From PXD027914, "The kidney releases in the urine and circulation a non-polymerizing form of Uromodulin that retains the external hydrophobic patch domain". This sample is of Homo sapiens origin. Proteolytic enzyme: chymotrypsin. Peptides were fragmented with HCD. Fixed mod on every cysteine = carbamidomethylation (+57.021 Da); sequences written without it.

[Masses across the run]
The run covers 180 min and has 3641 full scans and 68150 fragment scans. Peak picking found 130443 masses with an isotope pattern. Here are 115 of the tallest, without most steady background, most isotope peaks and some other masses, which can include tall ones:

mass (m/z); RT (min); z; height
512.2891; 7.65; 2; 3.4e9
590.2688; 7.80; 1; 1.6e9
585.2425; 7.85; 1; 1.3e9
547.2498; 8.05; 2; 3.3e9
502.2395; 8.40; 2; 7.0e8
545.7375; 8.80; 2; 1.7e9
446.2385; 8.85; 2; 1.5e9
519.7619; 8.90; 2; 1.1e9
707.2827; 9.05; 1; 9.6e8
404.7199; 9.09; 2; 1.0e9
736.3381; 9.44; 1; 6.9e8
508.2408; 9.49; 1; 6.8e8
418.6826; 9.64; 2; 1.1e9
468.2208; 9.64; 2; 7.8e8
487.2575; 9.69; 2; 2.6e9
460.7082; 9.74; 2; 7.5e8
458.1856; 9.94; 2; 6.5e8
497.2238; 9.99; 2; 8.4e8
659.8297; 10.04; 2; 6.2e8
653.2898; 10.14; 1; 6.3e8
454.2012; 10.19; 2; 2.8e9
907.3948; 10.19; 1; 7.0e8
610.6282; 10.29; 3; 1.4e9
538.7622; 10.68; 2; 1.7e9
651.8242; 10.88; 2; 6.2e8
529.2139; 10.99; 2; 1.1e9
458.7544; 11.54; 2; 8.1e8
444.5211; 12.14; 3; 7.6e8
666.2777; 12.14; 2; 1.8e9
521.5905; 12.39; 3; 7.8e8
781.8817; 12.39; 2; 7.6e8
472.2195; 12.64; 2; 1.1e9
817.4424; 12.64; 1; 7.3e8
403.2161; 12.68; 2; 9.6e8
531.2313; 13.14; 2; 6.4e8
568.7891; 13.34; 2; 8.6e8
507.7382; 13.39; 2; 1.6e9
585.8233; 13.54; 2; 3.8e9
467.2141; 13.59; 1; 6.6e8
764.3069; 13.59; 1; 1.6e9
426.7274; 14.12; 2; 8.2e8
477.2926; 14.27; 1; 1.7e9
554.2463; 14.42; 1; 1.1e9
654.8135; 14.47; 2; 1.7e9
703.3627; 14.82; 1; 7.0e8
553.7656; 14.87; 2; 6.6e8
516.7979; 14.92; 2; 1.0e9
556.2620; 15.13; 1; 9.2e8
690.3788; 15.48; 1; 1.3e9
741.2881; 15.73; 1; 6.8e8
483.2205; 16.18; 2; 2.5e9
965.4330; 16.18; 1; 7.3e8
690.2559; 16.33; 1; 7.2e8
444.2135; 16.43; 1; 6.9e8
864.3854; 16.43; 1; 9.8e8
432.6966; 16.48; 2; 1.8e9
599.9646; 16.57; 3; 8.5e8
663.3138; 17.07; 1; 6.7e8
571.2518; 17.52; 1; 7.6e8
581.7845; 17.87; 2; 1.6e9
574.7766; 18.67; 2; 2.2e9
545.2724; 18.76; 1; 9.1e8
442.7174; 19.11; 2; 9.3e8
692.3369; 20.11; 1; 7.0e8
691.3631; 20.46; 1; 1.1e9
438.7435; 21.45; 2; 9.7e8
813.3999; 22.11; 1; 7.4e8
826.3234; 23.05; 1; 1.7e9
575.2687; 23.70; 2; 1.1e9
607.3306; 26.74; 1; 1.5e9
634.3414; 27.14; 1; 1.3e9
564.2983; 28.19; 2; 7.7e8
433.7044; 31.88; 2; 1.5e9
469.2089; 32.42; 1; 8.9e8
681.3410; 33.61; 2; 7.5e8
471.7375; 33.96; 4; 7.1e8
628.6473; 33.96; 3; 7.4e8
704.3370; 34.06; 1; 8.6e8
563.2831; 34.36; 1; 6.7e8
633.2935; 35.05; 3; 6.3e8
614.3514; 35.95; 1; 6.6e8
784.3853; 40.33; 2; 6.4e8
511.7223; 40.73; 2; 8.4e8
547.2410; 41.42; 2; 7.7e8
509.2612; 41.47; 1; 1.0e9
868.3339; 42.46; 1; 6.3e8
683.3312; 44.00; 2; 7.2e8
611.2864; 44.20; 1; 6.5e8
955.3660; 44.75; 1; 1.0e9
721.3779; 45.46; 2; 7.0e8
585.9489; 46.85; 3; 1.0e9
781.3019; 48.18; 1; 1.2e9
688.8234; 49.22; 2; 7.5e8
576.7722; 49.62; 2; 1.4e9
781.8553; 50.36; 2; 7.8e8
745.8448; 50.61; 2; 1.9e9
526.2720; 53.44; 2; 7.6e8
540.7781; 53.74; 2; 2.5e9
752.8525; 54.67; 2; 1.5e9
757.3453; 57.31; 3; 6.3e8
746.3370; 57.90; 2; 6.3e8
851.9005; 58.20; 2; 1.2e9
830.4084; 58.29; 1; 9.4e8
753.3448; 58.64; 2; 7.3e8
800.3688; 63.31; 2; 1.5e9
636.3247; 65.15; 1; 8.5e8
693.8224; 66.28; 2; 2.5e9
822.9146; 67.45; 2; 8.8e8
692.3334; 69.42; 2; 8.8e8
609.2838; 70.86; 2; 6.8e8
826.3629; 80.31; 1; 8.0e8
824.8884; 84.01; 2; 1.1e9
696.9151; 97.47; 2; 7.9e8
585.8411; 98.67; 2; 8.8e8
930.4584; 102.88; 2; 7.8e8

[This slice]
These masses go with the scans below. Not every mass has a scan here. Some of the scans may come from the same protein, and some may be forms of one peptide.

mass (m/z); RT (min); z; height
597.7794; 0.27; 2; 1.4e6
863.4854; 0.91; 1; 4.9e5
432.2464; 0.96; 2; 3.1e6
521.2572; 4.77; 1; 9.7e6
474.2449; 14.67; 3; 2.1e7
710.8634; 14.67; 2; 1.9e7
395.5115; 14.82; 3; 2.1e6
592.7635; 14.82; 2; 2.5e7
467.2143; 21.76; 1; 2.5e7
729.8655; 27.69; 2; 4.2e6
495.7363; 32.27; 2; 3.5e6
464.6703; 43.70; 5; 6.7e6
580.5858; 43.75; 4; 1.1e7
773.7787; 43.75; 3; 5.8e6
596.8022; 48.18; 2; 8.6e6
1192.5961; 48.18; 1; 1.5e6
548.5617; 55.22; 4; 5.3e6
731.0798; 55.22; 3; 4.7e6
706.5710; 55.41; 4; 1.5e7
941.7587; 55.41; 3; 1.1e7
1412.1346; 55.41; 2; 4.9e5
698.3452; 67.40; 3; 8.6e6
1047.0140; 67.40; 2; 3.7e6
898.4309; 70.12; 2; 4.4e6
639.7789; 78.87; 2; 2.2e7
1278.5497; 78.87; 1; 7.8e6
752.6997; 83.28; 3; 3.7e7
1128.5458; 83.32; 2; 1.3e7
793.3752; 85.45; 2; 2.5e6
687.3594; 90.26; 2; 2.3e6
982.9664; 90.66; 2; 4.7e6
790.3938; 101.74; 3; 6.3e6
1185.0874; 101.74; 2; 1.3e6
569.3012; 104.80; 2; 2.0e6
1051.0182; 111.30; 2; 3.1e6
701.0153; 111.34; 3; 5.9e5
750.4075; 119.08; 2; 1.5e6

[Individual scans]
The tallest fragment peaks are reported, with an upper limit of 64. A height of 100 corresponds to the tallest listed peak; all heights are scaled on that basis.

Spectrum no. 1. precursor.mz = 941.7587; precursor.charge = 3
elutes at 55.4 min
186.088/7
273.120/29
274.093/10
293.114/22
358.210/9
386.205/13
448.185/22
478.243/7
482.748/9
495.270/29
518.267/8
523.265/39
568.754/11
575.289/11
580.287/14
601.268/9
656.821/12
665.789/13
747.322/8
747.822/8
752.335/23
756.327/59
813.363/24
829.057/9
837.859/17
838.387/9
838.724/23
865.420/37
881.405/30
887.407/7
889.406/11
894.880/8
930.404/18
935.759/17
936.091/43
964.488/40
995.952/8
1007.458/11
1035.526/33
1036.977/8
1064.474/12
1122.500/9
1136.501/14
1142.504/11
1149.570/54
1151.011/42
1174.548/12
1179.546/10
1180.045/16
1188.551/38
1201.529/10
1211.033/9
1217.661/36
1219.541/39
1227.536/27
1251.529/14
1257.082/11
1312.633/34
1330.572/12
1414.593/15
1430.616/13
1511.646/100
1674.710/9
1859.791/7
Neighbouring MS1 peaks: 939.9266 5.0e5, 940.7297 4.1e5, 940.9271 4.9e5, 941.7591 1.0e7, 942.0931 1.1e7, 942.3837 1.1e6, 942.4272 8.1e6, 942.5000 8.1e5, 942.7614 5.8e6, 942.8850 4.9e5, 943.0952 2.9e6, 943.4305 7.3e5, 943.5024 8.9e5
Ions assigned: 448.185 -> y3, 1007.458 -> y9, 1136.501 -> y10, 568.754 -> y10++, 1251.529 -> y11, 1414.593 -> y12, 1511.646 -> y13, 756.327 -> y13++, 1674.710 -> y14, 837.859 -> y14++, 894.880 -> y15++, 1859.791 -> y16, 930.404 -> y16++, 1122.500 -> y20++, 1151.011 -> y21++, 1219.541 -> y22++, 273.120 -> b3, 386.205 -> b4, 523.265 -> b5, 580.287 -> b6, 752.335 -> b8, 865.420 -> b9, 964.488 -> b10, 482.748 -> b10++, 1035.526 -> b11, 518.267 -> b11++, 1149.570 -> b12, 575.289 -> b12++, 1312.633 -> b13, 656.821 -> b13++, 1188.551 -> b23++, 1257.082 -> b24++, 293.114 -> y2-H2O, 747.322 -> y13-H2O++, 1142.504 -> y21-NH3++, 1211.033 -> y22-NH3++, 1179.546 -> b23-H2O++, 1180.045 -> b23-NH3++, 358.210 -> a4, 495.270 -> a5, 935.759 -> parent-H2O+++, 936.091 -> parent-NH3+++, 186.088 -> internal AN, 747.822 -> y13-H2O++ isotope
Call: SANLHGGDLVANYPYDETRSGSAHEY (99%)

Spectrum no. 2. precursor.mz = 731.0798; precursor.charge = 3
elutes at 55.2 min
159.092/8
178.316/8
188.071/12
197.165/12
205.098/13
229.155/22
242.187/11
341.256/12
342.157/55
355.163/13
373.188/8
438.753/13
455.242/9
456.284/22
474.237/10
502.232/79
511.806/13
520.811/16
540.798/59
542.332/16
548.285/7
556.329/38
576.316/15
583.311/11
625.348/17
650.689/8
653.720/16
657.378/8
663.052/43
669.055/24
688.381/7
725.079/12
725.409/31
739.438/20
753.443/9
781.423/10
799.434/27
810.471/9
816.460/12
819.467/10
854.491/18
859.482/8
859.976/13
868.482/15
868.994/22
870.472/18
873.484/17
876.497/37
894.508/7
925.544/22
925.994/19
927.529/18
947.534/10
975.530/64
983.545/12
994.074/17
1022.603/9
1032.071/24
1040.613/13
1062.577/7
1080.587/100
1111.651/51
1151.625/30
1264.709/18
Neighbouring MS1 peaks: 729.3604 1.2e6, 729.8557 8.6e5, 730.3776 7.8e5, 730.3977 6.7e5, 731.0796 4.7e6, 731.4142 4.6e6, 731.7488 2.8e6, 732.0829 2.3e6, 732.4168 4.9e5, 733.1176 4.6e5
Ions assigned: 205.098 -> y1, 342.157 -> y2, 455.242 -> y3, 625.348 -> y5, 753.443 -> y6, 854.491 -> y7, 1080.587 -> y9, 540.798 -> y9++, 1151.625 -> y10, 576.316 -> y10++, 1264.709 -> y11, 868.482 -> y15++, 925.994 -> y16++, 975.530 -> y17++, 650.689 -> y17+++, 1032.071 -> y18++, 688.381 -> y18+++, 242.187 -> b2, 341.256 -> b3, 456.284 -> b4, 799.434 -> b7, 927.529 -> b8, 1040.613 -> b9, 520.811 -> b9++, 1111.651 -> b10, 556.329 -> b10++, 819.467 -> b15++, 868.994 -> b16++, 925.544 -> b17++, 994.074 -> b18++, 1062.577 -> y9-H2O, 859.482 -> y15-H2O++, 859.976 -> y15-NH3++, 781.423 -> b7-H2O, 1022.603 -> b9-H2O, 511.806 -> b9-H2O++, 725.079 -> parent-H2O+++, 725.409 -> parent-NH3+++, 159.092 -> immonium W
Call: KIVDQNTKLAPETKAVIHW (99%)

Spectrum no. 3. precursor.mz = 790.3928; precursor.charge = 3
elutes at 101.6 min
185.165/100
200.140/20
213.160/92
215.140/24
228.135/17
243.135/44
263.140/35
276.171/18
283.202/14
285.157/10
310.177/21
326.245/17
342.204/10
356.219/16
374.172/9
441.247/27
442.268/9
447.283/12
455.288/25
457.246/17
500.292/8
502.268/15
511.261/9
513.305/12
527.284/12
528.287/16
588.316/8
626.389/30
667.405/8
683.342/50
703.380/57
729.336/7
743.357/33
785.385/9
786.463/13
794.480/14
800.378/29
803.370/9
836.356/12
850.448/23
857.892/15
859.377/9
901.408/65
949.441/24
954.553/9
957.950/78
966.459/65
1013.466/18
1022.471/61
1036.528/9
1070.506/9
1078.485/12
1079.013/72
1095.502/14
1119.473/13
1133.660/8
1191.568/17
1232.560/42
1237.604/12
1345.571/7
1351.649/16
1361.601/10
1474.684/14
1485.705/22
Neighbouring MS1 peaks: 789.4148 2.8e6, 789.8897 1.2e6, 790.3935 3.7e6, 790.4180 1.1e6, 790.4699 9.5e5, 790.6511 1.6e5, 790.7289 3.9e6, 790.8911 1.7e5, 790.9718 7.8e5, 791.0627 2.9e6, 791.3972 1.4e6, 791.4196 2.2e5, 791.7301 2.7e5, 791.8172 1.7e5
Ions assigned: 310.177 -> y2, 457.246 -> y3, 683.342 -> y5, 966.459 -> y8, 1095.502 -> y9, 1232.560 -> y10, 1485.705 -> y13, 743.357 -> y13++, 800.378 -> y14++, 857.892 -> y15++, 901.408 -> y16++, 957.950 -> y17++, 1022.471 -> y18++, 1079.013 -> y19++, 213.160 -> b2, 326.245 -> b3, 455.288 -> b4, 949.441 -> y8-NH3, 1078.485 -> y9-NH3, 1013.466 -> y18-H2O++, 1070.506 -> y19-NH3++, 185.165 -> a2, 215.140 -> internal IE-CO, 243.135 -> internal IE, 276.171 -> internal FK, 342.204 -> internal VIE, 356.219 -> internal IEL, 374.172 -> internal PEF, 502.268 -> internal PEFK
Call: LVIELSDNPGVHEPGEPEFKY (99%)

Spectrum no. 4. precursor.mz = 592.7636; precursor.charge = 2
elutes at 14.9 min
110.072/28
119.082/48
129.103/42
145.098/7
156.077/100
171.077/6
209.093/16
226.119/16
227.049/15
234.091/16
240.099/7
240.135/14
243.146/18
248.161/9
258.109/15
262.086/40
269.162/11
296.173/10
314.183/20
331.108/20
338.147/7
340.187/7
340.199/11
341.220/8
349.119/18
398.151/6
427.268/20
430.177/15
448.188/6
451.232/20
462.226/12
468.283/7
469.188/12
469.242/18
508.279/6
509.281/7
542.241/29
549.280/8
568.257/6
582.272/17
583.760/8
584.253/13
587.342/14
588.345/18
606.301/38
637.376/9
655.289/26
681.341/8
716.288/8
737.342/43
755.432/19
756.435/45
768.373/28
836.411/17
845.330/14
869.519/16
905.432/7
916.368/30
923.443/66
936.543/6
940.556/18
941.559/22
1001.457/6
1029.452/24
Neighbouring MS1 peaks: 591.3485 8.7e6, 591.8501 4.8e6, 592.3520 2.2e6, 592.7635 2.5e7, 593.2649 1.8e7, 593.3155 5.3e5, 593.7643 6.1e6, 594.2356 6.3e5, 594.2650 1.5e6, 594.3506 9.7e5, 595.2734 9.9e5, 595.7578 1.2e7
Ions assigned: 156.077 -> y1, 269.162 -> y2, 340.199 -> y3, 469.242 -> y4, 606.301 -> y5, 737.342 -> y6, 836.411 -> y7, 923.443 -> y8, 462.226 -> y8++, 542.241 -> y9++, 262.086 -> b2, 349.119 -> b3, 448.188 -> b4, 716.288 -> b6, 845.330 -> b7, 916.368 -> b8, 1029.452 -> b9, 451.232 -> y4-H2O, 905.432 -> y8-H2O, 331.108 -> b3-H2O, 430.177 -> b4-H2O, 234.091 -> a2, 1001.457 -> a9, 583.760 -> parent-H2O++, 584.253 -> parent-NH3++, 338.147 -> internal HEA, 398.151 -> internal MHE, 469.188 -> internal MHEA, 110.072 -> immonium H
Call: TCSVMHEALH (99%)

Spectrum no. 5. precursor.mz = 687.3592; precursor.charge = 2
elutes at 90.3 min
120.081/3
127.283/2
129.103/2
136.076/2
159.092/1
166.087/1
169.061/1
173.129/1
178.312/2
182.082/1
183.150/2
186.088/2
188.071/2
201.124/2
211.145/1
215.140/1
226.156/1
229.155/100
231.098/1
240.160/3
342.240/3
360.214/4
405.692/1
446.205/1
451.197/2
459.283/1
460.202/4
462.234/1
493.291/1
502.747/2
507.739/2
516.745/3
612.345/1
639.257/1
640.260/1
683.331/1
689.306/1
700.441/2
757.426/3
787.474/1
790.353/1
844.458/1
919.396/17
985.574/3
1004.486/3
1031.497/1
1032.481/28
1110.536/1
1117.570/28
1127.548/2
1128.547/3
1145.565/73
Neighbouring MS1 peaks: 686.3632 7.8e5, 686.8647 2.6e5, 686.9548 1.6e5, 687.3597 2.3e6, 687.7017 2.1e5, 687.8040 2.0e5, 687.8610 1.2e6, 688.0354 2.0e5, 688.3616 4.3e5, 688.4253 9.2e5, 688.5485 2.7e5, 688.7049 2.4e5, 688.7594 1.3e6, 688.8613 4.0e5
Ions assigned: 229.155 -> y2, 342.240 -> y3, 689.306 -> b6, 790.353 -> b7, 919.396 -> b8, 460.202 -> b8++, 1032.481 -> b9, 516.745 -> b9++, 1145.565 -> b10, 211.145 -> y2-H2O, 451.197 -> b8-H2O++, 507.739 -> b9-H2O++, 1127.548 -> b10-H2O, 1128.547 -> b10-NH3, 1004.486 -> a9, 1117.570 -> a10, 231.098 -> internal TE
Call: GTRDVCTELLPL (90%)

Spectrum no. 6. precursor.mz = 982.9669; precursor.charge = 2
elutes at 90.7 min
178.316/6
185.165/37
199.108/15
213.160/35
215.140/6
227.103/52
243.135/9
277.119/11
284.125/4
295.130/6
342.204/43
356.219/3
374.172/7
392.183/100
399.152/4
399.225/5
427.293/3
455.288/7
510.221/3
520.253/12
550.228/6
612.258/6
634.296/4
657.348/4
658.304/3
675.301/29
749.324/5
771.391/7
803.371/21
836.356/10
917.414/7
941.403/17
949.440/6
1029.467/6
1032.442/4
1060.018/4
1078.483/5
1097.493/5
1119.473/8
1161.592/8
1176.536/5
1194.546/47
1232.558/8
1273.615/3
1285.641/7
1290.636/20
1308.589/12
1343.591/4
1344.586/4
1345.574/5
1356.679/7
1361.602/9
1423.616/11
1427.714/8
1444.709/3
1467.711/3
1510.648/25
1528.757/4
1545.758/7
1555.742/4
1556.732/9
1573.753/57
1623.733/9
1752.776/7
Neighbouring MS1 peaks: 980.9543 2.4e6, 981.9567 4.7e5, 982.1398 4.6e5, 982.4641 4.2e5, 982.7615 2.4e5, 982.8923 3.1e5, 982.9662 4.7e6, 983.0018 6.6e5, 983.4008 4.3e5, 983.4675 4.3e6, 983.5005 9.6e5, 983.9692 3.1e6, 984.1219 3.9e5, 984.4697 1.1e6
Ions assigned: 295.130 -> y2, 392.183 -> y3, 675.301 -> y6, 941.403 -> y8, 1097.493 -> y10, 1194.546 -> y11, 1308.589 -> y12, 1423.616 -> y13, 1510.648 -> y14, 1623.733 -> y15, 1752.776 -> y16, 213.160 -> b2, 342.204 -> b3, 455.288 -> b4, 657.348 -> b6, 771.391 -> b7, 1161.592 -> b11, 1290.636 -> b12, 1444.709 -> b14, 1573.753 -> b15, 277.119 -> y2-H2O, 374.172 -> y3-H2O, 1176.536 -> y11-H2O, 803.371 -> y15-H2O++, 1273.615 -> b12-NH3, 1555.742 -> b15-H2O, 1556.732 -> b15-NH3, 185.165 -> a2, 427.293 -> a4, 1545.758 -> a15, 199.108 -> internal EP-CO, 215.140 -> internal IE-CO, 227.103 -> internal EP, 243.135 -> internal IE, 284.125 -> internal EPG, 356.219 -> internal IEL, 510.221 -> internal PGEPE, 520.253 -> internal PGVHE
Call: VIELSDNPGVHEPGEPEF (99%)

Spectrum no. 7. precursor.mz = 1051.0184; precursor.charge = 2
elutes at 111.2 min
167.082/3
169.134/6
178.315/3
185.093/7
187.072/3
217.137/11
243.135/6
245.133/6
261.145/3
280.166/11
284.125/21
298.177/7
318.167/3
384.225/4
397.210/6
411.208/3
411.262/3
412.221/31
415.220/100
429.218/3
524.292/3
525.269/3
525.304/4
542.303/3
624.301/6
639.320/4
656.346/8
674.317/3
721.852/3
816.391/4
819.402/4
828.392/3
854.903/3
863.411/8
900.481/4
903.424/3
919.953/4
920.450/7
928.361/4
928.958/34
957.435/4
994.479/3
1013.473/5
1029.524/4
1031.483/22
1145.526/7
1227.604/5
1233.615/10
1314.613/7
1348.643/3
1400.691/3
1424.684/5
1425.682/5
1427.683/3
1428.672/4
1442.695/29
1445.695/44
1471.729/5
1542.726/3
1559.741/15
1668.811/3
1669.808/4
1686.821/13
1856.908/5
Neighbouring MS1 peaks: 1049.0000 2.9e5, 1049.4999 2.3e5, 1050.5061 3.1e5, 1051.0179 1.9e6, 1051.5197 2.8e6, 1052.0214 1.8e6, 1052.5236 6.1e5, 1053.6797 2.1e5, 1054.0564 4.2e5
Ions assigned: 261.145 -> y2, 318.167 -> y3, 415.220 -> y4, 900.481 -> y9, 1029.524 -> y10, 1233.615 -> y12, 1348.643 -> y13, 1445.695 -> y14, 1559.741 -> y15, 1856.908 -> y18, 928.958 -> y18++, 994.479 -> y19++, 245.133 -> b2, 429.218 -> b4, 542.303 -> b5, 656.346 -> b6, 1400.691 -> b13, 1471.729 -> b14, 1686.821 -> b16, 243.135 -> y2-H2O, 397.210 -> y4-H2O, 525.269 -> y5-H2O, 1427.683 -> y14-H2O, 1428.672 -> y14-NH3, 919.953 -> y18-H2O++, 920.450 -> y18-NH3++, 411.208 -> b4-H2O, 524.292 -> b5-H2O, 639.320 -> b6-NH3, 1668.811 -> b16-H2O, 1669.808 -> b16-NH3, 217.137 -> a2, 167.082 -> internal PS-H2O, 185.093 -> internal PS, 187.072 -> internal GE, 280.166 -> internal PSL-H2O, 284.125 -> internal PGE, 298.177 -> internal PSL, 412.221 -> internal PSLN, 624.301 -> internal PSLNPD, 674.317 -> internal PDGFEK
Call: IMPSLNPDGFEKAASQPGEL (99%)

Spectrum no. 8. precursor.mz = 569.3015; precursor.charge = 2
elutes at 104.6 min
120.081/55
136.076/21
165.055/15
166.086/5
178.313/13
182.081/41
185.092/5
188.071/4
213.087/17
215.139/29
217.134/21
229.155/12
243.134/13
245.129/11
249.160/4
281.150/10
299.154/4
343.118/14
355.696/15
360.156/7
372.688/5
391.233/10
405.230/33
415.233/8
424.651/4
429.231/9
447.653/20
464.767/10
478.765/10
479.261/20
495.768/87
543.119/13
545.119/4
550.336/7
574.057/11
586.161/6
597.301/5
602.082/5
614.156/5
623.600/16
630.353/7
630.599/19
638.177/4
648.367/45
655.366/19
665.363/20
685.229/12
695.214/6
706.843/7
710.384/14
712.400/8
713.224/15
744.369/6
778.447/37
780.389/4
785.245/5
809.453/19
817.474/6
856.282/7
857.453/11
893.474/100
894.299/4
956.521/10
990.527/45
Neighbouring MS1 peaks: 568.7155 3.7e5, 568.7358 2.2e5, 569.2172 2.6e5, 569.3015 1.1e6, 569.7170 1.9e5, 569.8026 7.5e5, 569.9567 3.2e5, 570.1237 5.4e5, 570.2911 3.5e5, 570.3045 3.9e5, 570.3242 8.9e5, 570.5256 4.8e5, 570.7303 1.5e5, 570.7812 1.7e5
Ions assigned: 182.081 -> y1, 281.150 -> y2, 550.336 -> y4, 665.363 -> y5, 778.447 -> y6, 893.474 -> y7, 990.527 -> y8, 495.768 -> y8++, 245.129 -> b2, 360.156 -> b3, 744.369 -> b6, 372.688 -> b6++, 857.453 -> b7, 429.231 -> b7++, 956.521 -> b8, 478.765 -> b8++, 217.134 -> a2, 185.092 -> internal PD-CO, 213.087 -> internal PD, 597.301 -> internal PDLDR, 710.384 -> internal PDLDRI, 120.081 -> immonium F, 136.076 -> immonium Y
Call: FPDLDRIVY (99%)

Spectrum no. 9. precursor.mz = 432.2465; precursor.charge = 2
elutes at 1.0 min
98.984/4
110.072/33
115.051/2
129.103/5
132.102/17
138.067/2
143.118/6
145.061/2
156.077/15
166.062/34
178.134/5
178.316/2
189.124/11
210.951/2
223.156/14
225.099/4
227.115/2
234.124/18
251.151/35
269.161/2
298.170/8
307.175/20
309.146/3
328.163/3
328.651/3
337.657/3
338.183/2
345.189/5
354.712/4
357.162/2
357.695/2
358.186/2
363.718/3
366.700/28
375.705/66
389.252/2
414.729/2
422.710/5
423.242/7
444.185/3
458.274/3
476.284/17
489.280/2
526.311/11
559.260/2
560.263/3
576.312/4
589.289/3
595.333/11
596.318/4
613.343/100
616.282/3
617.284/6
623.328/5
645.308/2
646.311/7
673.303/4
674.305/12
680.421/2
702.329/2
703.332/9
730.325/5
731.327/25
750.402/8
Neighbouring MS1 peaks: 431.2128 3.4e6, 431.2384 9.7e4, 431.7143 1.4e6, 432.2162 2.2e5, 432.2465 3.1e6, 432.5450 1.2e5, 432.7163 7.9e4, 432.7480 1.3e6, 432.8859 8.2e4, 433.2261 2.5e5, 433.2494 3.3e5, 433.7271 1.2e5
Ions assigned: 156.077 -> y1, 269.161 -> y2, 526.311 -> y4, 613.343 -> y5, 307.175 -> y5++, 750.402 -> y6, 375.705 -> y6++, 251.151 -> b2, 338.183 -> b3, 595.333 -> b5, 298.170 -> b5++, 354.712 -> b6++, 138.067 -> y1-H2O, 596.318 -> y5-NH3, 366.700 -> y6-H2O++, 223.156 -> a2, 423.242 -> parent-H2O++, 225.099 -> internal HS, 345.189 -> internal STR, 458.274 -> internal STRI, 110.072 -> immonium H
Call: IHSTRIH (98%)

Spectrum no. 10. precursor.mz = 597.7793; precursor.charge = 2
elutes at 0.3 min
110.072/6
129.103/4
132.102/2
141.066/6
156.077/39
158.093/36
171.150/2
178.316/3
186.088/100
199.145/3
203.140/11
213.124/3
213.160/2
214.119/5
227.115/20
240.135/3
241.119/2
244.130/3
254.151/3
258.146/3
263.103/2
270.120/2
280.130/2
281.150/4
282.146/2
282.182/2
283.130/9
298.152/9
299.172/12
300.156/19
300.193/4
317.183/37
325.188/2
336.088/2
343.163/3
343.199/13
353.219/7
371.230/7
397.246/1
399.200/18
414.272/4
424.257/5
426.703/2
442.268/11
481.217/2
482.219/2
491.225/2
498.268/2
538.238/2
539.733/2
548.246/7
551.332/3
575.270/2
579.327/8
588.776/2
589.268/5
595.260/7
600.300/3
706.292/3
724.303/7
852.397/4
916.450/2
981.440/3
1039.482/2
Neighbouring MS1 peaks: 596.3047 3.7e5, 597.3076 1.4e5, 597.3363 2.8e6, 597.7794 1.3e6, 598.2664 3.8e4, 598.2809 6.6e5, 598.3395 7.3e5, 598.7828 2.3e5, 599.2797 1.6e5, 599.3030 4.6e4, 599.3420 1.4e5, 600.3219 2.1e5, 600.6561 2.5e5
Ions assigned: 156.077 -> y1, 270.120 -> y2, 481.217 -> y4, 538.238 -> y5, 595.260 -> y6, 724.303 -> y7, 852.397 -> y8, 426.703 -> y8++, 981.440 -> y9, 491.225 -> y9++, 548.246 -> y10++, 214.119 -> b2, 343.163 -> b3, 600.300 -> b5, 1039.482 -> b10, 706.292 -> y7-H2O, 482.219 -> y9-H2O++, 539.733 -> y10-NH3++, 588.776 -> parent-H2O++, 589.268 -> parent-NH3++, 110.072 -> immonium H
Call: VNEKEGGPNNH (99%)

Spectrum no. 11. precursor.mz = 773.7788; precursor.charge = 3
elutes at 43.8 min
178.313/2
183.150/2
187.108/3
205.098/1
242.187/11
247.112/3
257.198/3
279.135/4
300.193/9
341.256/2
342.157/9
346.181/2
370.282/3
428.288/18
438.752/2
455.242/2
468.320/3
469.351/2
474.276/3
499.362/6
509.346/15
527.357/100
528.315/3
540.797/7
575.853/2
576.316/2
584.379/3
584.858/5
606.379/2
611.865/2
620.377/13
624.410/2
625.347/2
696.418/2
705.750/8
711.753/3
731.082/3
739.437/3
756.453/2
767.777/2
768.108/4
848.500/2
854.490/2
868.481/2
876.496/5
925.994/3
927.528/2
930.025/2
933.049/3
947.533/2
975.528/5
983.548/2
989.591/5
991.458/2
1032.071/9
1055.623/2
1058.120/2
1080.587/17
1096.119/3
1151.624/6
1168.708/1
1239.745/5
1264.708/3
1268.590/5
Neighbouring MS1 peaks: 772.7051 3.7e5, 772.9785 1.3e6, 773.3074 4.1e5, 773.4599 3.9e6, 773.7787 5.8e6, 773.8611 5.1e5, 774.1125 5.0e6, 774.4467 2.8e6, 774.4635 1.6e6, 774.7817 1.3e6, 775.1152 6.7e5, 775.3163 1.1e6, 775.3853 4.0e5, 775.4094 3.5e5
Against scan 2, this peptide measures about 128.10 Da heavier. Recurring here: that scan's y9++, y10, y10++, y11, y15++, y16++, y17++ and y18++. Shifted by that mass: that scan's b2 to 370.282 (b3 here), b3 to 469.351 (b4 here), b4 to 584.379 (b5 here), b7 to 927.528 (b8 here), b8 to 1055.623 (b9 here).
Ions assigned: 205.098 -> y1, 342.157 -> y2, 455.242 -> y3, 625.347 -> y5, 854.490 -> y7, 1080.587 -> y9, 540.797 -> y9++, 1151.624 -> y10, 576.316 -> y10++, 1264.708 -> y11, 868.481 -> y15++, 925.994 -> y16++, 975.528 -> y17++, 1032.071 -> y18++, 1096.119 -> y19++, 731.082 -> y19+++, 257.198 -> b2, 370.282 -> b3, 469.351 -> b4, 584.379 -> b5, 927.528 -> b8, 1055.623 -> b9, 528.315 -> b9++, 1168.708 -> b10, 584.858 -> b10++, 1239.745 -> b11, 620.377 -> b11++, 933.049 -> b17++, 989.591 -> b18++, 1058.120 -> b19++, 575.853 -> b10-H2O++, 611.865 -> b11-NH3++, 767.777 -> parent-H2O+++, 768.108 -> parent-NH3+++, 341.256 -> internal KIV
Call: KKIVDQNTKLAPETKAVIHW (99%)

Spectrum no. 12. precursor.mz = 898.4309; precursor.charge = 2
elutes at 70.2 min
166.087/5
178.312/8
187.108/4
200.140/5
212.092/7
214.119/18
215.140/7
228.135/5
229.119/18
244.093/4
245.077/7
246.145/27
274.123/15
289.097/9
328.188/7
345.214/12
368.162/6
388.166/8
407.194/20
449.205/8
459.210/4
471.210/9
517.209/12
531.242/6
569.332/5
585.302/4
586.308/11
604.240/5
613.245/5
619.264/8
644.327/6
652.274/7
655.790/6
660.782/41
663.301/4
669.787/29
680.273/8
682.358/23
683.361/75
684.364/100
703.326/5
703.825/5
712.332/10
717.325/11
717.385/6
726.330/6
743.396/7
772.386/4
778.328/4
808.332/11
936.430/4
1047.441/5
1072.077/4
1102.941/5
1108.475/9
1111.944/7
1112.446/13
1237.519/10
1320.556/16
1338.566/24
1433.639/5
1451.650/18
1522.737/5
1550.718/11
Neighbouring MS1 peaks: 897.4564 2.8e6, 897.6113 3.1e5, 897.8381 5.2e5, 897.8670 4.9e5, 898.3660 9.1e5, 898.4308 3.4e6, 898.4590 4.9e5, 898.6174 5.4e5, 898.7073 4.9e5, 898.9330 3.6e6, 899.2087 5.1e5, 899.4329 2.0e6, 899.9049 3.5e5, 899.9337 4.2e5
Ions assigned: 246.145 -> y2, 345.214 -> y3, 1522.737 -> y13, 274.123 -> b2, 388.166 -> b3, 517.209 -> b4, 680.273 -> b5, 808.332 -> b6, 936.430 -> b7, 1108.475 -> b9, 1237.519 -> b10, 619.264 -> b10++, 1338.566 -> b11, 669.787 -> b11++, 1451.650 -> b12, 726.330 -> b12++, 1550.718 -> b13, 228.135 -> y2-H2O, 229.119 -> y2-NH3, 328.188 -> y3-NH3, 1320.556 -> b11-H2O, 660.782 -> b11-H2O++, 1433.639 -> b12-H2O, 717.325 -> b12-H2O++, 652.274 -> a5, 214.119 -> internal VN, 215.140 -> internal TI, 244.093 -> internal NE, 245.077 -> internal N(deam)E, 459.210 -> internal N(deam)ETI
Call: LCNEYQKGN(deam)ETIVNL (95%)

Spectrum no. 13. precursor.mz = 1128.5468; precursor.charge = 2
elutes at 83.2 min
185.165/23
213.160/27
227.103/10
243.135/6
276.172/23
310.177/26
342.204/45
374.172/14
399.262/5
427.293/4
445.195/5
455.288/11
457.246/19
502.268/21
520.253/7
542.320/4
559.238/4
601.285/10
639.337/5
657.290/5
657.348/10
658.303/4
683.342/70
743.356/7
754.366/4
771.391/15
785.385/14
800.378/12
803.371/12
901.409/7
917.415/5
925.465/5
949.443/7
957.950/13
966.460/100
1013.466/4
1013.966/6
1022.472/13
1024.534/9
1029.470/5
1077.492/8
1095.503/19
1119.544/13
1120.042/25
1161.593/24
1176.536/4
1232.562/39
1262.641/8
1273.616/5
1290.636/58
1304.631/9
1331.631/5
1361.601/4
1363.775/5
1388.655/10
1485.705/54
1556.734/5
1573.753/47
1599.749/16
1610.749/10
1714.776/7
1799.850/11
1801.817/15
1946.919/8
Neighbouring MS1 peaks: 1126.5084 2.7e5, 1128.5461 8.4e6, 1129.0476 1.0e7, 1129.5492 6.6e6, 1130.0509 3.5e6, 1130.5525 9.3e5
Compared with scan 3, this peptide measures about 113.08 Da lighter. The peaks in common include scan 3's y9, y10, y13, y13++, y14++, y16++, y17++ and y18++. Moved by the same mass: scan 3's b3 to 213.160 (b2 here), b4 to 342.204 (b3 here).
Ions assigned: 310.177 -> y2, 457.246 -> y3, 683.342 -> y5, 966.460 -> y8, 1095.503 -> y9, 1232.562 -> y10, 1331.631 -> y11, 1388.655 -> y12, 1485.705 -> y13, 743.356 -> y13++, 1599.749 -> y14, 800.378 -> y14++, 1714.776 -> y15, 1801.817 -> y16, 901.409 -> y16++, 957.950 -> y17++, 1022.472 -> y18++, 213.160 -> b2, 342.204 -> b3, 455.288 -> b4, 542.320 -> b5, 657.348 -> b6, 771.391 -> b7, 925.465 -> b9, 1024.534 -> b10, 1161.593 -> b11, 1290.636 -> b12, 1573.753 -> b15, 1799.850 -> b17, 1946.919 -> b18, 1077.492 -> y9-H2O, 1013.466 -> y18-H2O++, 1013.966 -> y18-NH3++, 639.337 -> b6-H2O, 754.366 -> b7-NH3, 1273.616 -> b12-NH3, 1556.734 -> b15-NH3, 185.165 -> a2, 427.293 -> a4, 1262.641 -> a12, 1119.544 -> parent-H2O++, 1120.042 -> parent-NH3++, 227.103 -> internal EP, 243.135 -> internal IE, 276.172 -> internal FK, 374.172 -> internal PEF, 445.195 -> internal ELSD, 502.268 -> internal PEFK, 520.253 -> internal PGVHE, 657.290 -> internal PGEPEF
Call: VIELSDNPGVHEPGEPEFKY (99%)

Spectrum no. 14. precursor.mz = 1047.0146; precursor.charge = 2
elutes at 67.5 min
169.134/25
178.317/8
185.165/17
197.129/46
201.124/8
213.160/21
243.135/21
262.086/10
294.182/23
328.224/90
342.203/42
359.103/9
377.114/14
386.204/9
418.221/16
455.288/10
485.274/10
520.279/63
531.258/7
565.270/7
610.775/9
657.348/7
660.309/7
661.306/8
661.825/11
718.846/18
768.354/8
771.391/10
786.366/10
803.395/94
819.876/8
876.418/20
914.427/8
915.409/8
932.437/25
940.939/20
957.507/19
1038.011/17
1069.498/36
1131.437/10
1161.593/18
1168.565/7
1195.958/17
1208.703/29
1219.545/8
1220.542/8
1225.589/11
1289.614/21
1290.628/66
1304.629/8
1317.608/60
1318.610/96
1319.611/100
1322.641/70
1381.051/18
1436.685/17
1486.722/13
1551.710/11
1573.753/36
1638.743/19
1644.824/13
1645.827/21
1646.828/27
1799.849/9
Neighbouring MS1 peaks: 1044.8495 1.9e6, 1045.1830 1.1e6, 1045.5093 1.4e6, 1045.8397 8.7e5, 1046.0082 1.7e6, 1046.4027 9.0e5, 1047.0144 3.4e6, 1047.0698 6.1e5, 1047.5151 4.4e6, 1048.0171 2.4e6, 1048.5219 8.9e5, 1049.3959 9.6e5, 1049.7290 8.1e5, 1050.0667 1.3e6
Relative to scan 6, this peptide measures about 128.10 Da heavier. Recurring here: scan 6's b2, b3, b4, b6, b7, b11, b12 and b15. Moved by the same mass: scan 6's y3 to 520.279 (y4 here), y6 to 803.395 (y7 here), y8 to 1069.498 (y9 here), y10 to 1225.589 (y11 here), y11 to 1322.641 (y12 here).
Ions assigned: 294.182 -> y2, 520.279 -> y4, 803.395 -> y7, 932.437 -> y8, 1069.498 -> y9, 1168.565 -> y10, 1225.589 -> y11, 1322.641 -> y12, 661.825 -> y12++, 1436.685 -> y13, 718.846 -> y13++, 1551.710 -> y14, 1638.743 -> y15, 819.876 -> y15++, 876.418 -> y16++, 940.939 -> y17++, 213.160 -> b2, 342.203 -> b3, 455.288 -> b4, 657.348 -> b6, 771.391 -> b7, 1161.593 -> b11, 1290.628 -> b12, 1573.753 -> b15, 1799.849 -> b17, 786.366 -> y7-NH3, 914.427 -> y8-H2O, 915.409 -> y8-NH3, 1304.629 -> y12-H2O, 185.165 -> a2, 1038.011 -> parent-H2O++, 201.124 -> internal LS, 243.135 -> internal IE
Call: VIELSDNPGVHEPGEPEFK (99%)

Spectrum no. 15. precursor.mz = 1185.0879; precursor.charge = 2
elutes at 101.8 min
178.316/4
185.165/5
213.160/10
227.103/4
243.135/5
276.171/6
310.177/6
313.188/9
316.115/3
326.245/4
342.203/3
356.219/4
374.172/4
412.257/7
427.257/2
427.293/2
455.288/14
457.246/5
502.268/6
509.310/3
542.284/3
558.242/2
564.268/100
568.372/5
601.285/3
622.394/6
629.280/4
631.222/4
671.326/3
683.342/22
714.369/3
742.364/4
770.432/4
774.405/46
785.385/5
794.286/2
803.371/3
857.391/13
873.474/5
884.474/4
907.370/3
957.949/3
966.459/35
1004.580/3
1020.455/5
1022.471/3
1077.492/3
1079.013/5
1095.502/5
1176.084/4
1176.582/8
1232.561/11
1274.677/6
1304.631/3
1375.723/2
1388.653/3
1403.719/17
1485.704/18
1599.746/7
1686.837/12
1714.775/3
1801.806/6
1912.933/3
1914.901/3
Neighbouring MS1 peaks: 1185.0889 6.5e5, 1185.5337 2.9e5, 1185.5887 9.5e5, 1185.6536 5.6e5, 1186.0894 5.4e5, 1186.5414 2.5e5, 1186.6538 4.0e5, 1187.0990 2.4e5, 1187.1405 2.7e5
Same neutral mass as scan 3, at another charge and at about the same time. Shared peaks include scan 3's y5, y8, y9, y10, y13, y17++, y18++ and y19++.
Ions assigned: 310.177 -> y2, 457.246 -> y3, 683.342 -> y5, 966.459 -> y8, 1095.502 -> y9, 1232.561 -> y10, 1388.653 -> y12, 1485.704 -> y13, 1599.746 -> y14, 1714.775 -> y15, 1801.806 -> y16, 1914.901 -> y17, 957.949 -> y17++, 1022.471 -> y18++, 1079.013 -> y19++, 213.160 -> b2, 326.245 -> b3, 455.288 -> b4, 568.372 -> b5, 770.432 -> b7, 884.474 -> b8, 1274.677 -> b12, 1403.719 -> b13, 1686.837 -> b16, 1912.933 -> b18, 1077.492 -> y9-H2O, 185.165 -> a2, 427.293 -> a4, 1375.723 -> a13, 1176.084 -> parent-H2O++, 1176.582 -> parent-NH3++, 227.103 -> internal EP, 243.135 -> internal IE, 276.171 -> internal FK, 342.203 -> internal VIE, 356.219 -> internal IEL, 374.172 -> internal PEF, 502.268 -> internal PEFK
Call: LVIELSDNPGVHEPGEPEFKY (99%)

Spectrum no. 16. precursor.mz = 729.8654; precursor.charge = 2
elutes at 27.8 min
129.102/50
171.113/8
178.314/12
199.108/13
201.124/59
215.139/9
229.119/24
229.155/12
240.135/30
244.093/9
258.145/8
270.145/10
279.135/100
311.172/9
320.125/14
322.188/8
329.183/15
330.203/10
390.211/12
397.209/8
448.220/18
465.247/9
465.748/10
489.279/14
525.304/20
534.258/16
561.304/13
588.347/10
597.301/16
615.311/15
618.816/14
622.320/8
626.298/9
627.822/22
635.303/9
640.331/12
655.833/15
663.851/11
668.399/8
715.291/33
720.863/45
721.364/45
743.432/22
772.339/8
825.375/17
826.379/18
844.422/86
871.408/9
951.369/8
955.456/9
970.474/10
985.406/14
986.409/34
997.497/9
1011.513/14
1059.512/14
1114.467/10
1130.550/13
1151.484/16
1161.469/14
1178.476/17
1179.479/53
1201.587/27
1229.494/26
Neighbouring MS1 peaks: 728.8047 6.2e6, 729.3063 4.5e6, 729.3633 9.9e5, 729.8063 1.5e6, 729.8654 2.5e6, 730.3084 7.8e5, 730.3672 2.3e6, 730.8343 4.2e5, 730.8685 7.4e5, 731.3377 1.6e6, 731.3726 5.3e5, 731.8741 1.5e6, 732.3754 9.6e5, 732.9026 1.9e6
Ions assigned: 320.125 -> y2, 448.220 -> y3, 561.304 -> y4, 844.422 -> y7, 1059.512 -> y9, 1130.550 -> y10, 1201.587 -> y11, 258.145 -> b2, 329.183 -> b3, 615.311 -> b6, 1011.513 -> b10, 627.822 -> b12++, 955.456 -> y8-NH3, 240.135 -> b2-H2O, 311.172 -> b3-H2O, 597.301 -> b6-H2O, 618.816 -> b12-H2O++, 720.863 -> parent-H2O++, 397.209 -> internal PGEL, 525.304 -> internal PGELK, 640.331 -> internal PGELKD, 721.364 -> parent-H2O++ isotope
Call: EKAASQPGELKDW (99%)

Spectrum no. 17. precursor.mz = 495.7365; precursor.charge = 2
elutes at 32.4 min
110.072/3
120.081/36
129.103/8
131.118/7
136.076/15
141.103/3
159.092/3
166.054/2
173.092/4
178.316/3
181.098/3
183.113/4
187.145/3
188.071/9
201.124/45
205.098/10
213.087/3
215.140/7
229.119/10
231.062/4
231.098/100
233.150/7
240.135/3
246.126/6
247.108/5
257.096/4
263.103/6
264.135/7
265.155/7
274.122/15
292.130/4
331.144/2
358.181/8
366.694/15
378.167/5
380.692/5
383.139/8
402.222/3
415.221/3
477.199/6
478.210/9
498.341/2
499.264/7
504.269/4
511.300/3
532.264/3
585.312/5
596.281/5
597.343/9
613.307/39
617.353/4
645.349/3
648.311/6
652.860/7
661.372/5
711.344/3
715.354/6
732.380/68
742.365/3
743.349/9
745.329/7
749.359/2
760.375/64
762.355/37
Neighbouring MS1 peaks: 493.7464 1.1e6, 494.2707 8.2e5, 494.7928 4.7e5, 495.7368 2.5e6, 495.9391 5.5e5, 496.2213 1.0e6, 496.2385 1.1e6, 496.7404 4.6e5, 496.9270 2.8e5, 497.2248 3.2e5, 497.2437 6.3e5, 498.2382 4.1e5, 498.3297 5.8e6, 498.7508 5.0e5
Ions assigned: 231.098 -> y2, 378.167 -> y3, 648.311 -> y5, 762.355 -> y6, 229.119 -> b2, 499.264 -> b4, 613.307 -> b5, 760.375 -> b6, 380.692 -> b6++, 213.087 -> y2-H2O, 745.329 -> y6-NH3, 596.281 -> b5-NH3, 742.365 -> b6-H2O, 743.349 -> b6-NH3, 201.124 -> a2, 585.312 -> a5, 732.380 -> a6, 532.264 -> internal NRNF, 120.081 -> immonium F
Call: DLNRNFPD (99%)

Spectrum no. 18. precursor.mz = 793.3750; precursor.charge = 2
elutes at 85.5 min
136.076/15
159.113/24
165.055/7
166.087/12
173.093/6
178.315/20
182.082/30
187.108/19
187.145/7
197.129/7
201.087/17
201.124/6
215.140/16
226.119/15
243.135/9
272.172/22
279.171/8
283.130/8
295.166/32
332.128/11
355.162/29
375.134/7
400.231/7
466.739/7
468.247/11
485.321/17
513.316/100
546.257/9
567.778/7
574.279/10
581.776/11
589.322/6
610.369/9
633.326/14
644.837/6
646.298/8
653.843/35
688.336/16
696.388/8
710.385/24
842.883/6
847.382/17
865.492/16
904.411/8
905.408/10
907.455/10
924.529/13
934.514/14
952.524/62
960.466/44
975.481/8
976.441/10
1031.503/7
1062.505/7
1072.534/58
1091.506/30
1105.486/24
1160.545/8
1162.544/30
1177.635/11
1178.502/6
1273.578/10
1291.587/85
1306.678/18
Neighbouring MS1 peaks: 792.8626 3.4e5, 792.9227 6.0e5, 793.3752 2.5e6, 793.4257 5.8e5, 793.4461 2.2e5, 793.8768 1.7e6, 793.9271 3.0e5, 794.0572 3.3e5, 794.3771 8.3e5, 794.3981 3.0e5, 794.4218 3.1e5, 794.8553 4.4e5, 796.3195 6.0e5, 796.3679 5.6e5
Ions assigned: 182.082 -> y1, 295.166 -> y2, 187.108 -> b2, 847.382 -> b8, 960.466 -> b9, 1091.506 -> b10, 546.257 -> b10++, 1162.544 -> b11, 581.776 -> b11++, 1291.587 -> b12, 646.298 -> b12++, 1273.578 -> b12-H2O, 159.113 -> a2, 332.128 -> internal MAE, 136.076 -> immonium Y
Call: SVSNSEKDIMAEIY (99%)

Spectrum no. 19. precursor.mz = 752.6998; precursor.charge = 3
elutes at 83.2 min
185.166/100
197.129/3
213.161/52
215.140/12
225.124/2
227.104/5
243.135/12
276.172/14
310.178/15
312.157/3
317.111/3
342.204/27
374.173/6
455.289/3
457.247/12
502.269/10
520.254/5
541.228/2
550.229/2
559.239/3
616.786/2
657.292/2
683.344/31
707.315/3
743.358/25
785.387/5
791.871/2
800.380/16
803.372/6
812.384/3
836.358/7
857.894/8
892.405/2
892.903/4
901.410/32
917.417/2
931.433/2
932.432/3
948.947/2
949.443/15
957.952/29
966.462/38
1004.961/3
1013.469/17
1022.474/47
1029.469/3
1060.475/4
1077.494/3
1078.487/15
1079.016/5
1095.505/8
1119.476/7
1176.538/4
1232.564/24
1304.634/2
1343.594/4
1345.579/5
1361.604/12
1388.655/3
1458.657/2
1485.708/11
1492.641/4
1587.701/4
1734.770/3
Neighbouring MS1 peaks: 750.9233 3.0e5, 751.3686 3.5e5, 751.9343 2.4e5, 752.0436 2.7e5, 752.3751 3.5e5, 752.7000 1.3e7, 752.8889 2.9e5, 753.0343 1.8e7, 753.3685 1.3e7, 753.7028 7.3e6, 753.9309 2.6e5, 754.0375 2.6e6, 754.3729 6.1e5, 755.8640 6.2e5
Same neutral mass as scan 13, in a different charge state and at about the same time. Recurring here: that scan's y10, y12, y13, y13++, y14++, y16++, y17++ and y18++.
Ions assigned: 310.178 -> y2, 457.247 -> y3, 683.344 -> y5, 812.384 -> y6, 966.462 -> y8, 1095.505 -> y9, 1232.564 -> y10, 616.786 -> y10++, 1388.655 -> y12, 1485.708 -> y13, 743.358 -> y13++, 800.380 -> y14++, 857.894 -> y15++, 901.410 -> y16++, 957.952 -> y17++, 1022.474 -> y18++, 1079.016 -> y19++, 213.161 -> b2, 342.204 -> b3, 455.289 -> b4, 949.443 -> y8-NH3, 1077.494 -> y9-H2O, 1078.487 -> y9-NH3, 791.871 -> y14-NH3++, 892.405 -> y16-H2O++, 892.903 -> y16-NH3++, 948.947 -> y17-H2O++, 1013.469 -> y18-H2O++, 185.166 -> a2, 215.140 -> internal IE-CO, 225.124 -> internal IE-H2O, 227.104 -> internal EP, 243.135 -> internal IE, 276.172 -> internal FK, 317.111 -> internal SDN, 374.173 -> internal PEF, 502.269 -> internal PEFK, 520.254 -> internal PGVHE, 657.292 -> internal PGEPEF
Call: VIELSDNPGVHEPGEPEFKY (99%)

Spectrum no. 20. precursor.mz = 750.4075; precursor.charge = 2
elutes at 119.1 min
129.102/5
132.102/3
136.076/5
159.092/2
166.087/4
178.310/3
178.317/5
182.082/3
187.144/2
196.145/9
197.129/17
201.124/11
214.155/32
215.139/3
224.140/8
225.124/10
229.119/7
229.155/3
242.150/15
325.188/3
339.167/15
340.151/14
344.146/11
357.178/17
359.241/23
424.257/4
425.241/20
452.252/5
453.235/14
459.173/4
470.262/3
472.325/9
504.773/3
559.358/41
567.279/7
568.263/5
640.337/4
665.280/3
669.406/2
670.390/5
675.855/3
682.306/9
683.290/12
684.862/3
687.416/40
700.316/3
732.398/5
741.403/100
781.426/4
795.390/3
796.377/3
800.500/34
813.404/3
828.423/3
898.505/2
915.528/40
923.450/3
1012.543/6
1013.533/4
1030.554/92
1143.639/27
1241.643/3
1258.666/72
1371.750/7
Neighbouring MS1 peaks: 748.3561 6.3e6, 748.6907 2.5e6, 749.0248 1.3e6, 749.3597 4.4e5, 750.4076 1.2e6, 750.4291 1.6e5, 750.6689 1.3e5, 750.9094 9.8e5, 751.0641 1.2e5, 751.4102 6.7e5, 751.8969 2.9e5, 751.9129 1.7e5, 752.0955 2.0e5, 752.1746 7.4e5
Ions assigned: 132.102 -> y1, 359.241 -> y3, 472.325 -> y4, 559.358 -> y5, 687.416 -> y6, 800.500 -> y7, 915.528 -> y8, 1030.554 -> y9, 1143.639 -> y10, 1258.666 -> y11, 1371.750 -> y12, 242.150 -> b2, 357.178 -> b3, 470.262 -> b4, 700.316 -> b6, 813.404 -> b7, 684.862 -> b12++, 669.406 -> y6-H2O, 670.390 -> y6-NH3, 898.505 -> y8-NH3, 1012.543 -> y9-H2O, 1013.533 -> y9-NH3, 1241.643 -> y11-NH3, 224.140 -> b2-H2O, 225.124 -> b2-NH3, 339.167 -> b3-H2O, 340.151 -> b3-NH3, 452.252 -> b4-H2O, 453.235 -> b4-NH3, 567.279 -> b5-H2O, 568.263 -> b5-NH3, 682.306 -> b6-H2O, 683.290 -> b6-NH3, 795.390 -> b7-H2O, 796.377 -> b7-NH3, 923.450 -> b8-H2O, 640.337 -> b11-H2O++, 675.855 -> b12-H2O++, 214.155 -> a2, 741.403 -> parent-H2O++, 201.124 -> internal SI, 229.119 -> internal LD, 344.146 -> internal DID, 459.173 -> internal DIDD
Call: QLDIDDLQSIRAL (99%)

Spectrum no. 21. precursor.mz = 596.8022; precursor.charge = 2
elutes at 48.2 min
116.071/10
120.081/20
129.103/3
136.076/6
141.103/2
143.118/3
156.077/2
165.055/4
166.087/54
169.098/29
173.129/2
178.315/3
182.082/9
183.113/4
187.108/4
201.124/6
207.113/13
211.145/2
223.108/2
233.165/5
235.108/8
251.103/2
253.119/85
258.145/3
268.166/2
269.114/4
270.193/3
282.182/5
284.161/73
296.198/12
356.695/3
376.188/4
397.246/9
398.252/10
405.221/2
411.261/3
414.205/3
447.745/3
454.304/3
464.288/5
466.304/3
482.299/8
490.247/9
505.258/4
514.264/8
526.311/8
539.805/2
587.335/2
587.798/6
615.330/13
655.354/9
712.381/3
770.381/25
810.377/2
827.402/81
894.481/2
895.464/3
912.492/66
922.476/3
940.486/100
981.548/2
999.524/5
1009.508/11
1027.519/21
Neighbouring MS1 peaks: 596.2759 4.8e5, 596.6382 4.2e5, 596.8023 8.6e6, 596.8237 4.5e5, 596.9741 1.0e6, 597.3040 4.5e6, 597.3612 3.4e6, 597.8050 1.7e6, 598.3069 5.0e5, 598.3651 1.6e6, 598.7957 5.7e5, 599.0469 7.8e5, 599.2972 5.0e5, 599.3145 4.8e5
Ions assigned: 166.087 -> y1, 253.119 -> y2, 270.193 -> b2, 398.252 -> b3, 526.311 -> b4, 655.354 -> b5, 770.381 -> b6, 827.402 -> b7, 414.205 -> b7++, 940.486 -> b8, 1027.519 -> b9, 514.264 -> b9++, 235.108 -> y2-H2O, 810.377 -> b7-NH3, 922.476 -> b8-H2O, 1009.508 -> b9-H2O, 505.258 -> b9-H2O++, 912.492 -> a8, 999.524 -> a9, 587.798 -> parent-H2O++, 173.129 -> internal IS-CO, 183.113 -> internal IS-H2O, 201.124 -> internal IS, 258.145 -> internal GIS, 120.081 -> immonium F
Call: RLQQEDGISF (99%)

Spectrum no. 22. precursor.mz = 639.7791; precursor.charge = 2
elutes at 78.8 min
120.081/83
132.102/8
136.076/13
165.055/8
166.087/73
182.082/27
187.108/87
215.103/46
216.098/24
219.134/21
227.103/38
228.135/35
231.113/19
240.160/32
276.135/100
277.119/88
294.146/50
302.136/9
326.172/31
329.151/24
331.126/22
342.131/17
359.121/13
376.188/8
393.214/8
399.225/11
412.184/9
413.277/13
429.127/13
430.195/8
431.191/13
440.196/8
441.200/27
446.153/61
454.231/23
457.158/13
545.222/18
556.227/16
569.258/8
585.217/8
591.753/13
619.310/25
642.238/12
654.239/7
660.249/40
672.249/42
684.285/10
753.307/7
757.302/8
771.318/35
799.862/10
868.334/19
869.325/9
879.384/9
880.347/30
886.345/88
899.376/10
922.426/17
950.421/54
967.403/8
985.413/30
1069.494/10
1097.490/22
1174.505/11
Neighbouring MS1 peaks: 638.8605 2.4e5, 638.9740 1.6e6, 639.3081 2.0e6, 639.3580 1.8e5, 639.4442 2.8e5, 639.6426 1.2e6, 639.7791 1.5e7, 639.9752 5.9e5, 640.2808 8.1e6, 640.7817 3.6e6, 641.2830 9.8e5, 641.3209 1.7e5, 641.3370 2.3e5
Ions assigned: 166.087 -> y1, 294.146 -> y2, 393.214 -> y3, 619.310 -> y5, 215.103 -> b2, 302.136 -> b3, 430.195 -> b4, 545.222 -> b5, 660.249 -> b6, 757.302 -> b7, 886.345 -> b8, 985.413 -> b9, 276.135 -> y2-H2O, 277.119 -> y2-NH3, 376.188 -> y3-NH3, 412.184 -> b4-H2O, 642.238 -> b6-H2O, 868.334 -> b8-H2O, 869.325 -> b8-NH3, 967.403 -> b9-H2O, 187.108 -> a2, 216.098 -> internal SQ, 227.103 -> internal PE, 228.135 -> internal VQ, 326.172 -> internal PEV, 331.126 -> internal SQD, 342.131 -> internal DPE, 359.121 -> internal QDD, 441.200 -> internal DPEV, 446.153 -> internal SQDD, 454.231 -> internal PEVQ, 457.158 -> internal DDPE, 120.081 -> immonium F
Call: DVSQDDPEVQF (99%)

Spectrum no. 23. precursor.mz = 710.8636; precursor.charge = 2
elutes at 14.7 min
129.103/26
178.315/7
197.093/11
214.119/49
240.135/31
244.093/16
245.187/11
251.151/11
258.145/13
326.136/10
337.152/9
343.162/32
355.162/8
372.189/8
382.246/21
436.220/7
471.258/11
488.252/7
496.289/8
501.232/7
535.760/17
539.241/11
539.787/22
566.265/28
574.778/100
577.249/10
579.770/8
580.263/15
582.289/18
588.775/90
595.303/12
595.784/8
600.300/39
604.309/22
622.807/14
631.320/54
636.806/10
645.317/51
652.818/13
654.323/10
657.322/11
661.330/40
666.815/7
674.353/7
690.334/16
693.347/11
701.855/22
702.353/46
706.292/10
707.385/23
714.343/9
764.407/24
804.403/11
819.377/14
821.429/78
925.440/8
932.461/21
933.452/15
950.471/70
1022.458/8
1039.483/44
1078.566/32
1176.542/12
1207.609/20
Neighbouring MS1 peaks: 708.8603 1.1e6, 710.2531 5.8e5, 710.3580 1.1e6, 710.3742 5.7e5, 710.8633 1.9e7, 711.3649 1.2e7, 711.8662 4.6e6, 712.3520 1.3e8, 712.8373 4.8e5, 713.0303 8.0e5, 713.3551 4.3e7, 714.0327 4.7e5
Compared with scan 10, this peptide measures about 226.17 Da heavier. Shared peaks include scan 10's b2, b3, b5 and b10. Shifted by that mass: that scan's y1 to 382.246 (y3 here), y2 to 496.289 (y4 here), y4 to 707.385 (y6 here), y5 to 764.407 (y7 here), y6 to 821.429 (y8 here).
Ions assigned: 245.187 -> y2, 382.246 -> y3, 496.289 -> y4, 707.385 -> y6, 764.407 -> y7, 821.429 -> y8, 950.471 -> y9, 1078.566 -> y10, 539.787 -> y10++, 1207.609 -> y11, 604.309 -> y11++, 661.330 -> y12++, 214.119 -> b2, 343.162 -> b3, 471.258 -> b4, 600.300 -> b5, 657.322 -> b6, 714.343 -> b7, 925.440 -> b9, 1039.483 -> b10, 1176.542 -> b11, 588.775 -> b11++, 645.317 -> b12++, 804.403 -> y8-NH3, 932.461 -> y9-H2O, 933.452 -> y9-NH3, 595.303 -> y11-H2O++, 652.818 -> y12-NH3++, 197.093 -> b2-NH3, 326.136 -> b3-NH3, 582.289 -> b5-H2O, 1022.458 -> b10-NH3, 579.770 -> b11-H2O++, 580.263 -> b11-NH3++, 636.806 -> b12-NH3++, 701.855 -> parent-H2O++, 702.353 -> parent-NH3++, 240.135 -> internal EK-H2O, 244.093 -> internal NE, 251.151 -> internal HL, 258.145 -> internal EK, 372.189 -> internal NEK, 501.232 -> internal NEKE
Call: VNEKEGGPNNHLL (99%)

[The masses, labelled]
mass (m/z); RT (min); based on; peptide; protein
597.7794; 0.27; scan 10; VNEKEGGPNNH; CPE
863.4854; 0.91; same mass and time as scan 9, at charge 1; IHSTRIH; CPE
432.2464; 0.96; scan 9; IHSTRIH; CPE
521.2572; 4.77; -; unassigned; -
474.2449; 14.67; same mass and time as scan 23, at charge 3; VNEKEGGPNNHLL; CPE
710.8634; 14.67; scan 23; VNEKEGGPNNHLL; CPE
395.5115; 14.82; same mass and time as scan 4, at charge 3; TCSVMHEALH; -
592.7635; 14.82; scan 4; TCSVMHEALH; -
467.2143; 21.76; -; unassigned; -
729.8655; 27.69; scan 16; EKAASQPGELKDW; CPE
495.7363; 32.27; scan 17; DLNRNFPD; CPE (or a close relative)
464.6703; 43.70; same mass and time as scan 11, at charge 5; KKIVDQNTKLAPETKAVIHW; CPE
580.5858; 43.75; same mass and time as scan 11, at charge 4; KKIVDQNTKLAPETKAVIHW; CPE
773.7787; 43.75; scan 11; KKIVDQNTKLAPETKAVIHW; CPE
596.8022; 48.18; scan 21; RLQQEDGISF; CPE
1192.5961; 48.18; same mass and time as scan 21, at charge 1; RLQQEDGISF; CPE
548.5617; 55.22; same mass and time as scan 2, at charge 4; KIVDQNTKLAPETKAVIHW; CPE
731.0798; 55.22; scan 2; KIVDQNTKLAPETKAVIHW; CPE
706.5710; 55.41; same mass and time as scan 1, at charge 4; SANLHGGDLVANYPYDETRSGSAHEY; CPE
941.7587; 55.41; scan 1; SANLHGGDLVANYPYDETRSGSAHEY; CPE
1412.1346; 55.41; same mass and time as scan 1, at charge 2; SANLHGGDLVANYPYDETRSGSAHEY; CPE
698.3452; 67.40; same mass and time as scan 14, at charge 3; VIELSDNPGVHEPGEPEFK; CPE
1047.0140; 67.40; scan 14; VIELSDNPGVHEPGEPEFK; CPE
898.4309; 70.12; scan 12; LCNEYQKGN(deam)ETIVNL; CPE
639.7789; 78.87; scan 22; DVSQDDPEVQF; -
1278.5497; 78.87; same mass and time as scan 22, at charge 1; DVSQDDPEVQF; -
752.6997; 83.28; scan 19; VIELSDNPGVHEPGEPEFKY; CPE
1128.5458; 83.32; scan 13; VIELSDNPGVHEPGEPEFKY; CPE
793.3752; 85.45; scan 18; SVSNSEKDIMAEIY; CTSB
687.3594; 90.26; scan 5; GTRDVCTELLPL; CBR1
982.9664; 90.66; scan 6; VIELSDNPGVHEPGEPEF; CPE
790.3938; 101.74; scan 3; LVIELSDNPGVHEPGEPEFKY; CPE
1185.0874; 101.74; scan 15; LVIELSDNPGVHEPGEPEFKY; CPE
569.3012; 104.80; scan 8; FPDLDRIVY; CPE
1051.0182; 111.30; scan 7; IMPSLNPDGFEKAASQPGEL; CPE
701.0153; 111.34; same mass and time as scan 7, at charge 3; IMPSLNPDGFEKAASQPGEL; CPE
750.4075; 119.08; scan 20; QLDIDDLQSIRAL; CBR1 (or a close relative)

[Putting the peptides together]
- Scans 1, 2, 3, 6, 7, 8, 9, 10, 11, 12, 13, 14, 15, 16, 17, 19, 21 and 23: 16 peptides of Carboxypeptidase E (CPE, P16870). These scans cover residues 42-51, 89-109, 131-175, 186-212, 216-235 and 244-269 of its 476 residues. 1 of the peptides could also come from a close relative.
- Scans 5 and 20: 2 peptides of Carbonyl reductase [NADPH] 1 (CBR1, P16152). These scans cover residues 61-73 and 117-128 of its 277 residues. 1 of the peptides could also come from a close relative.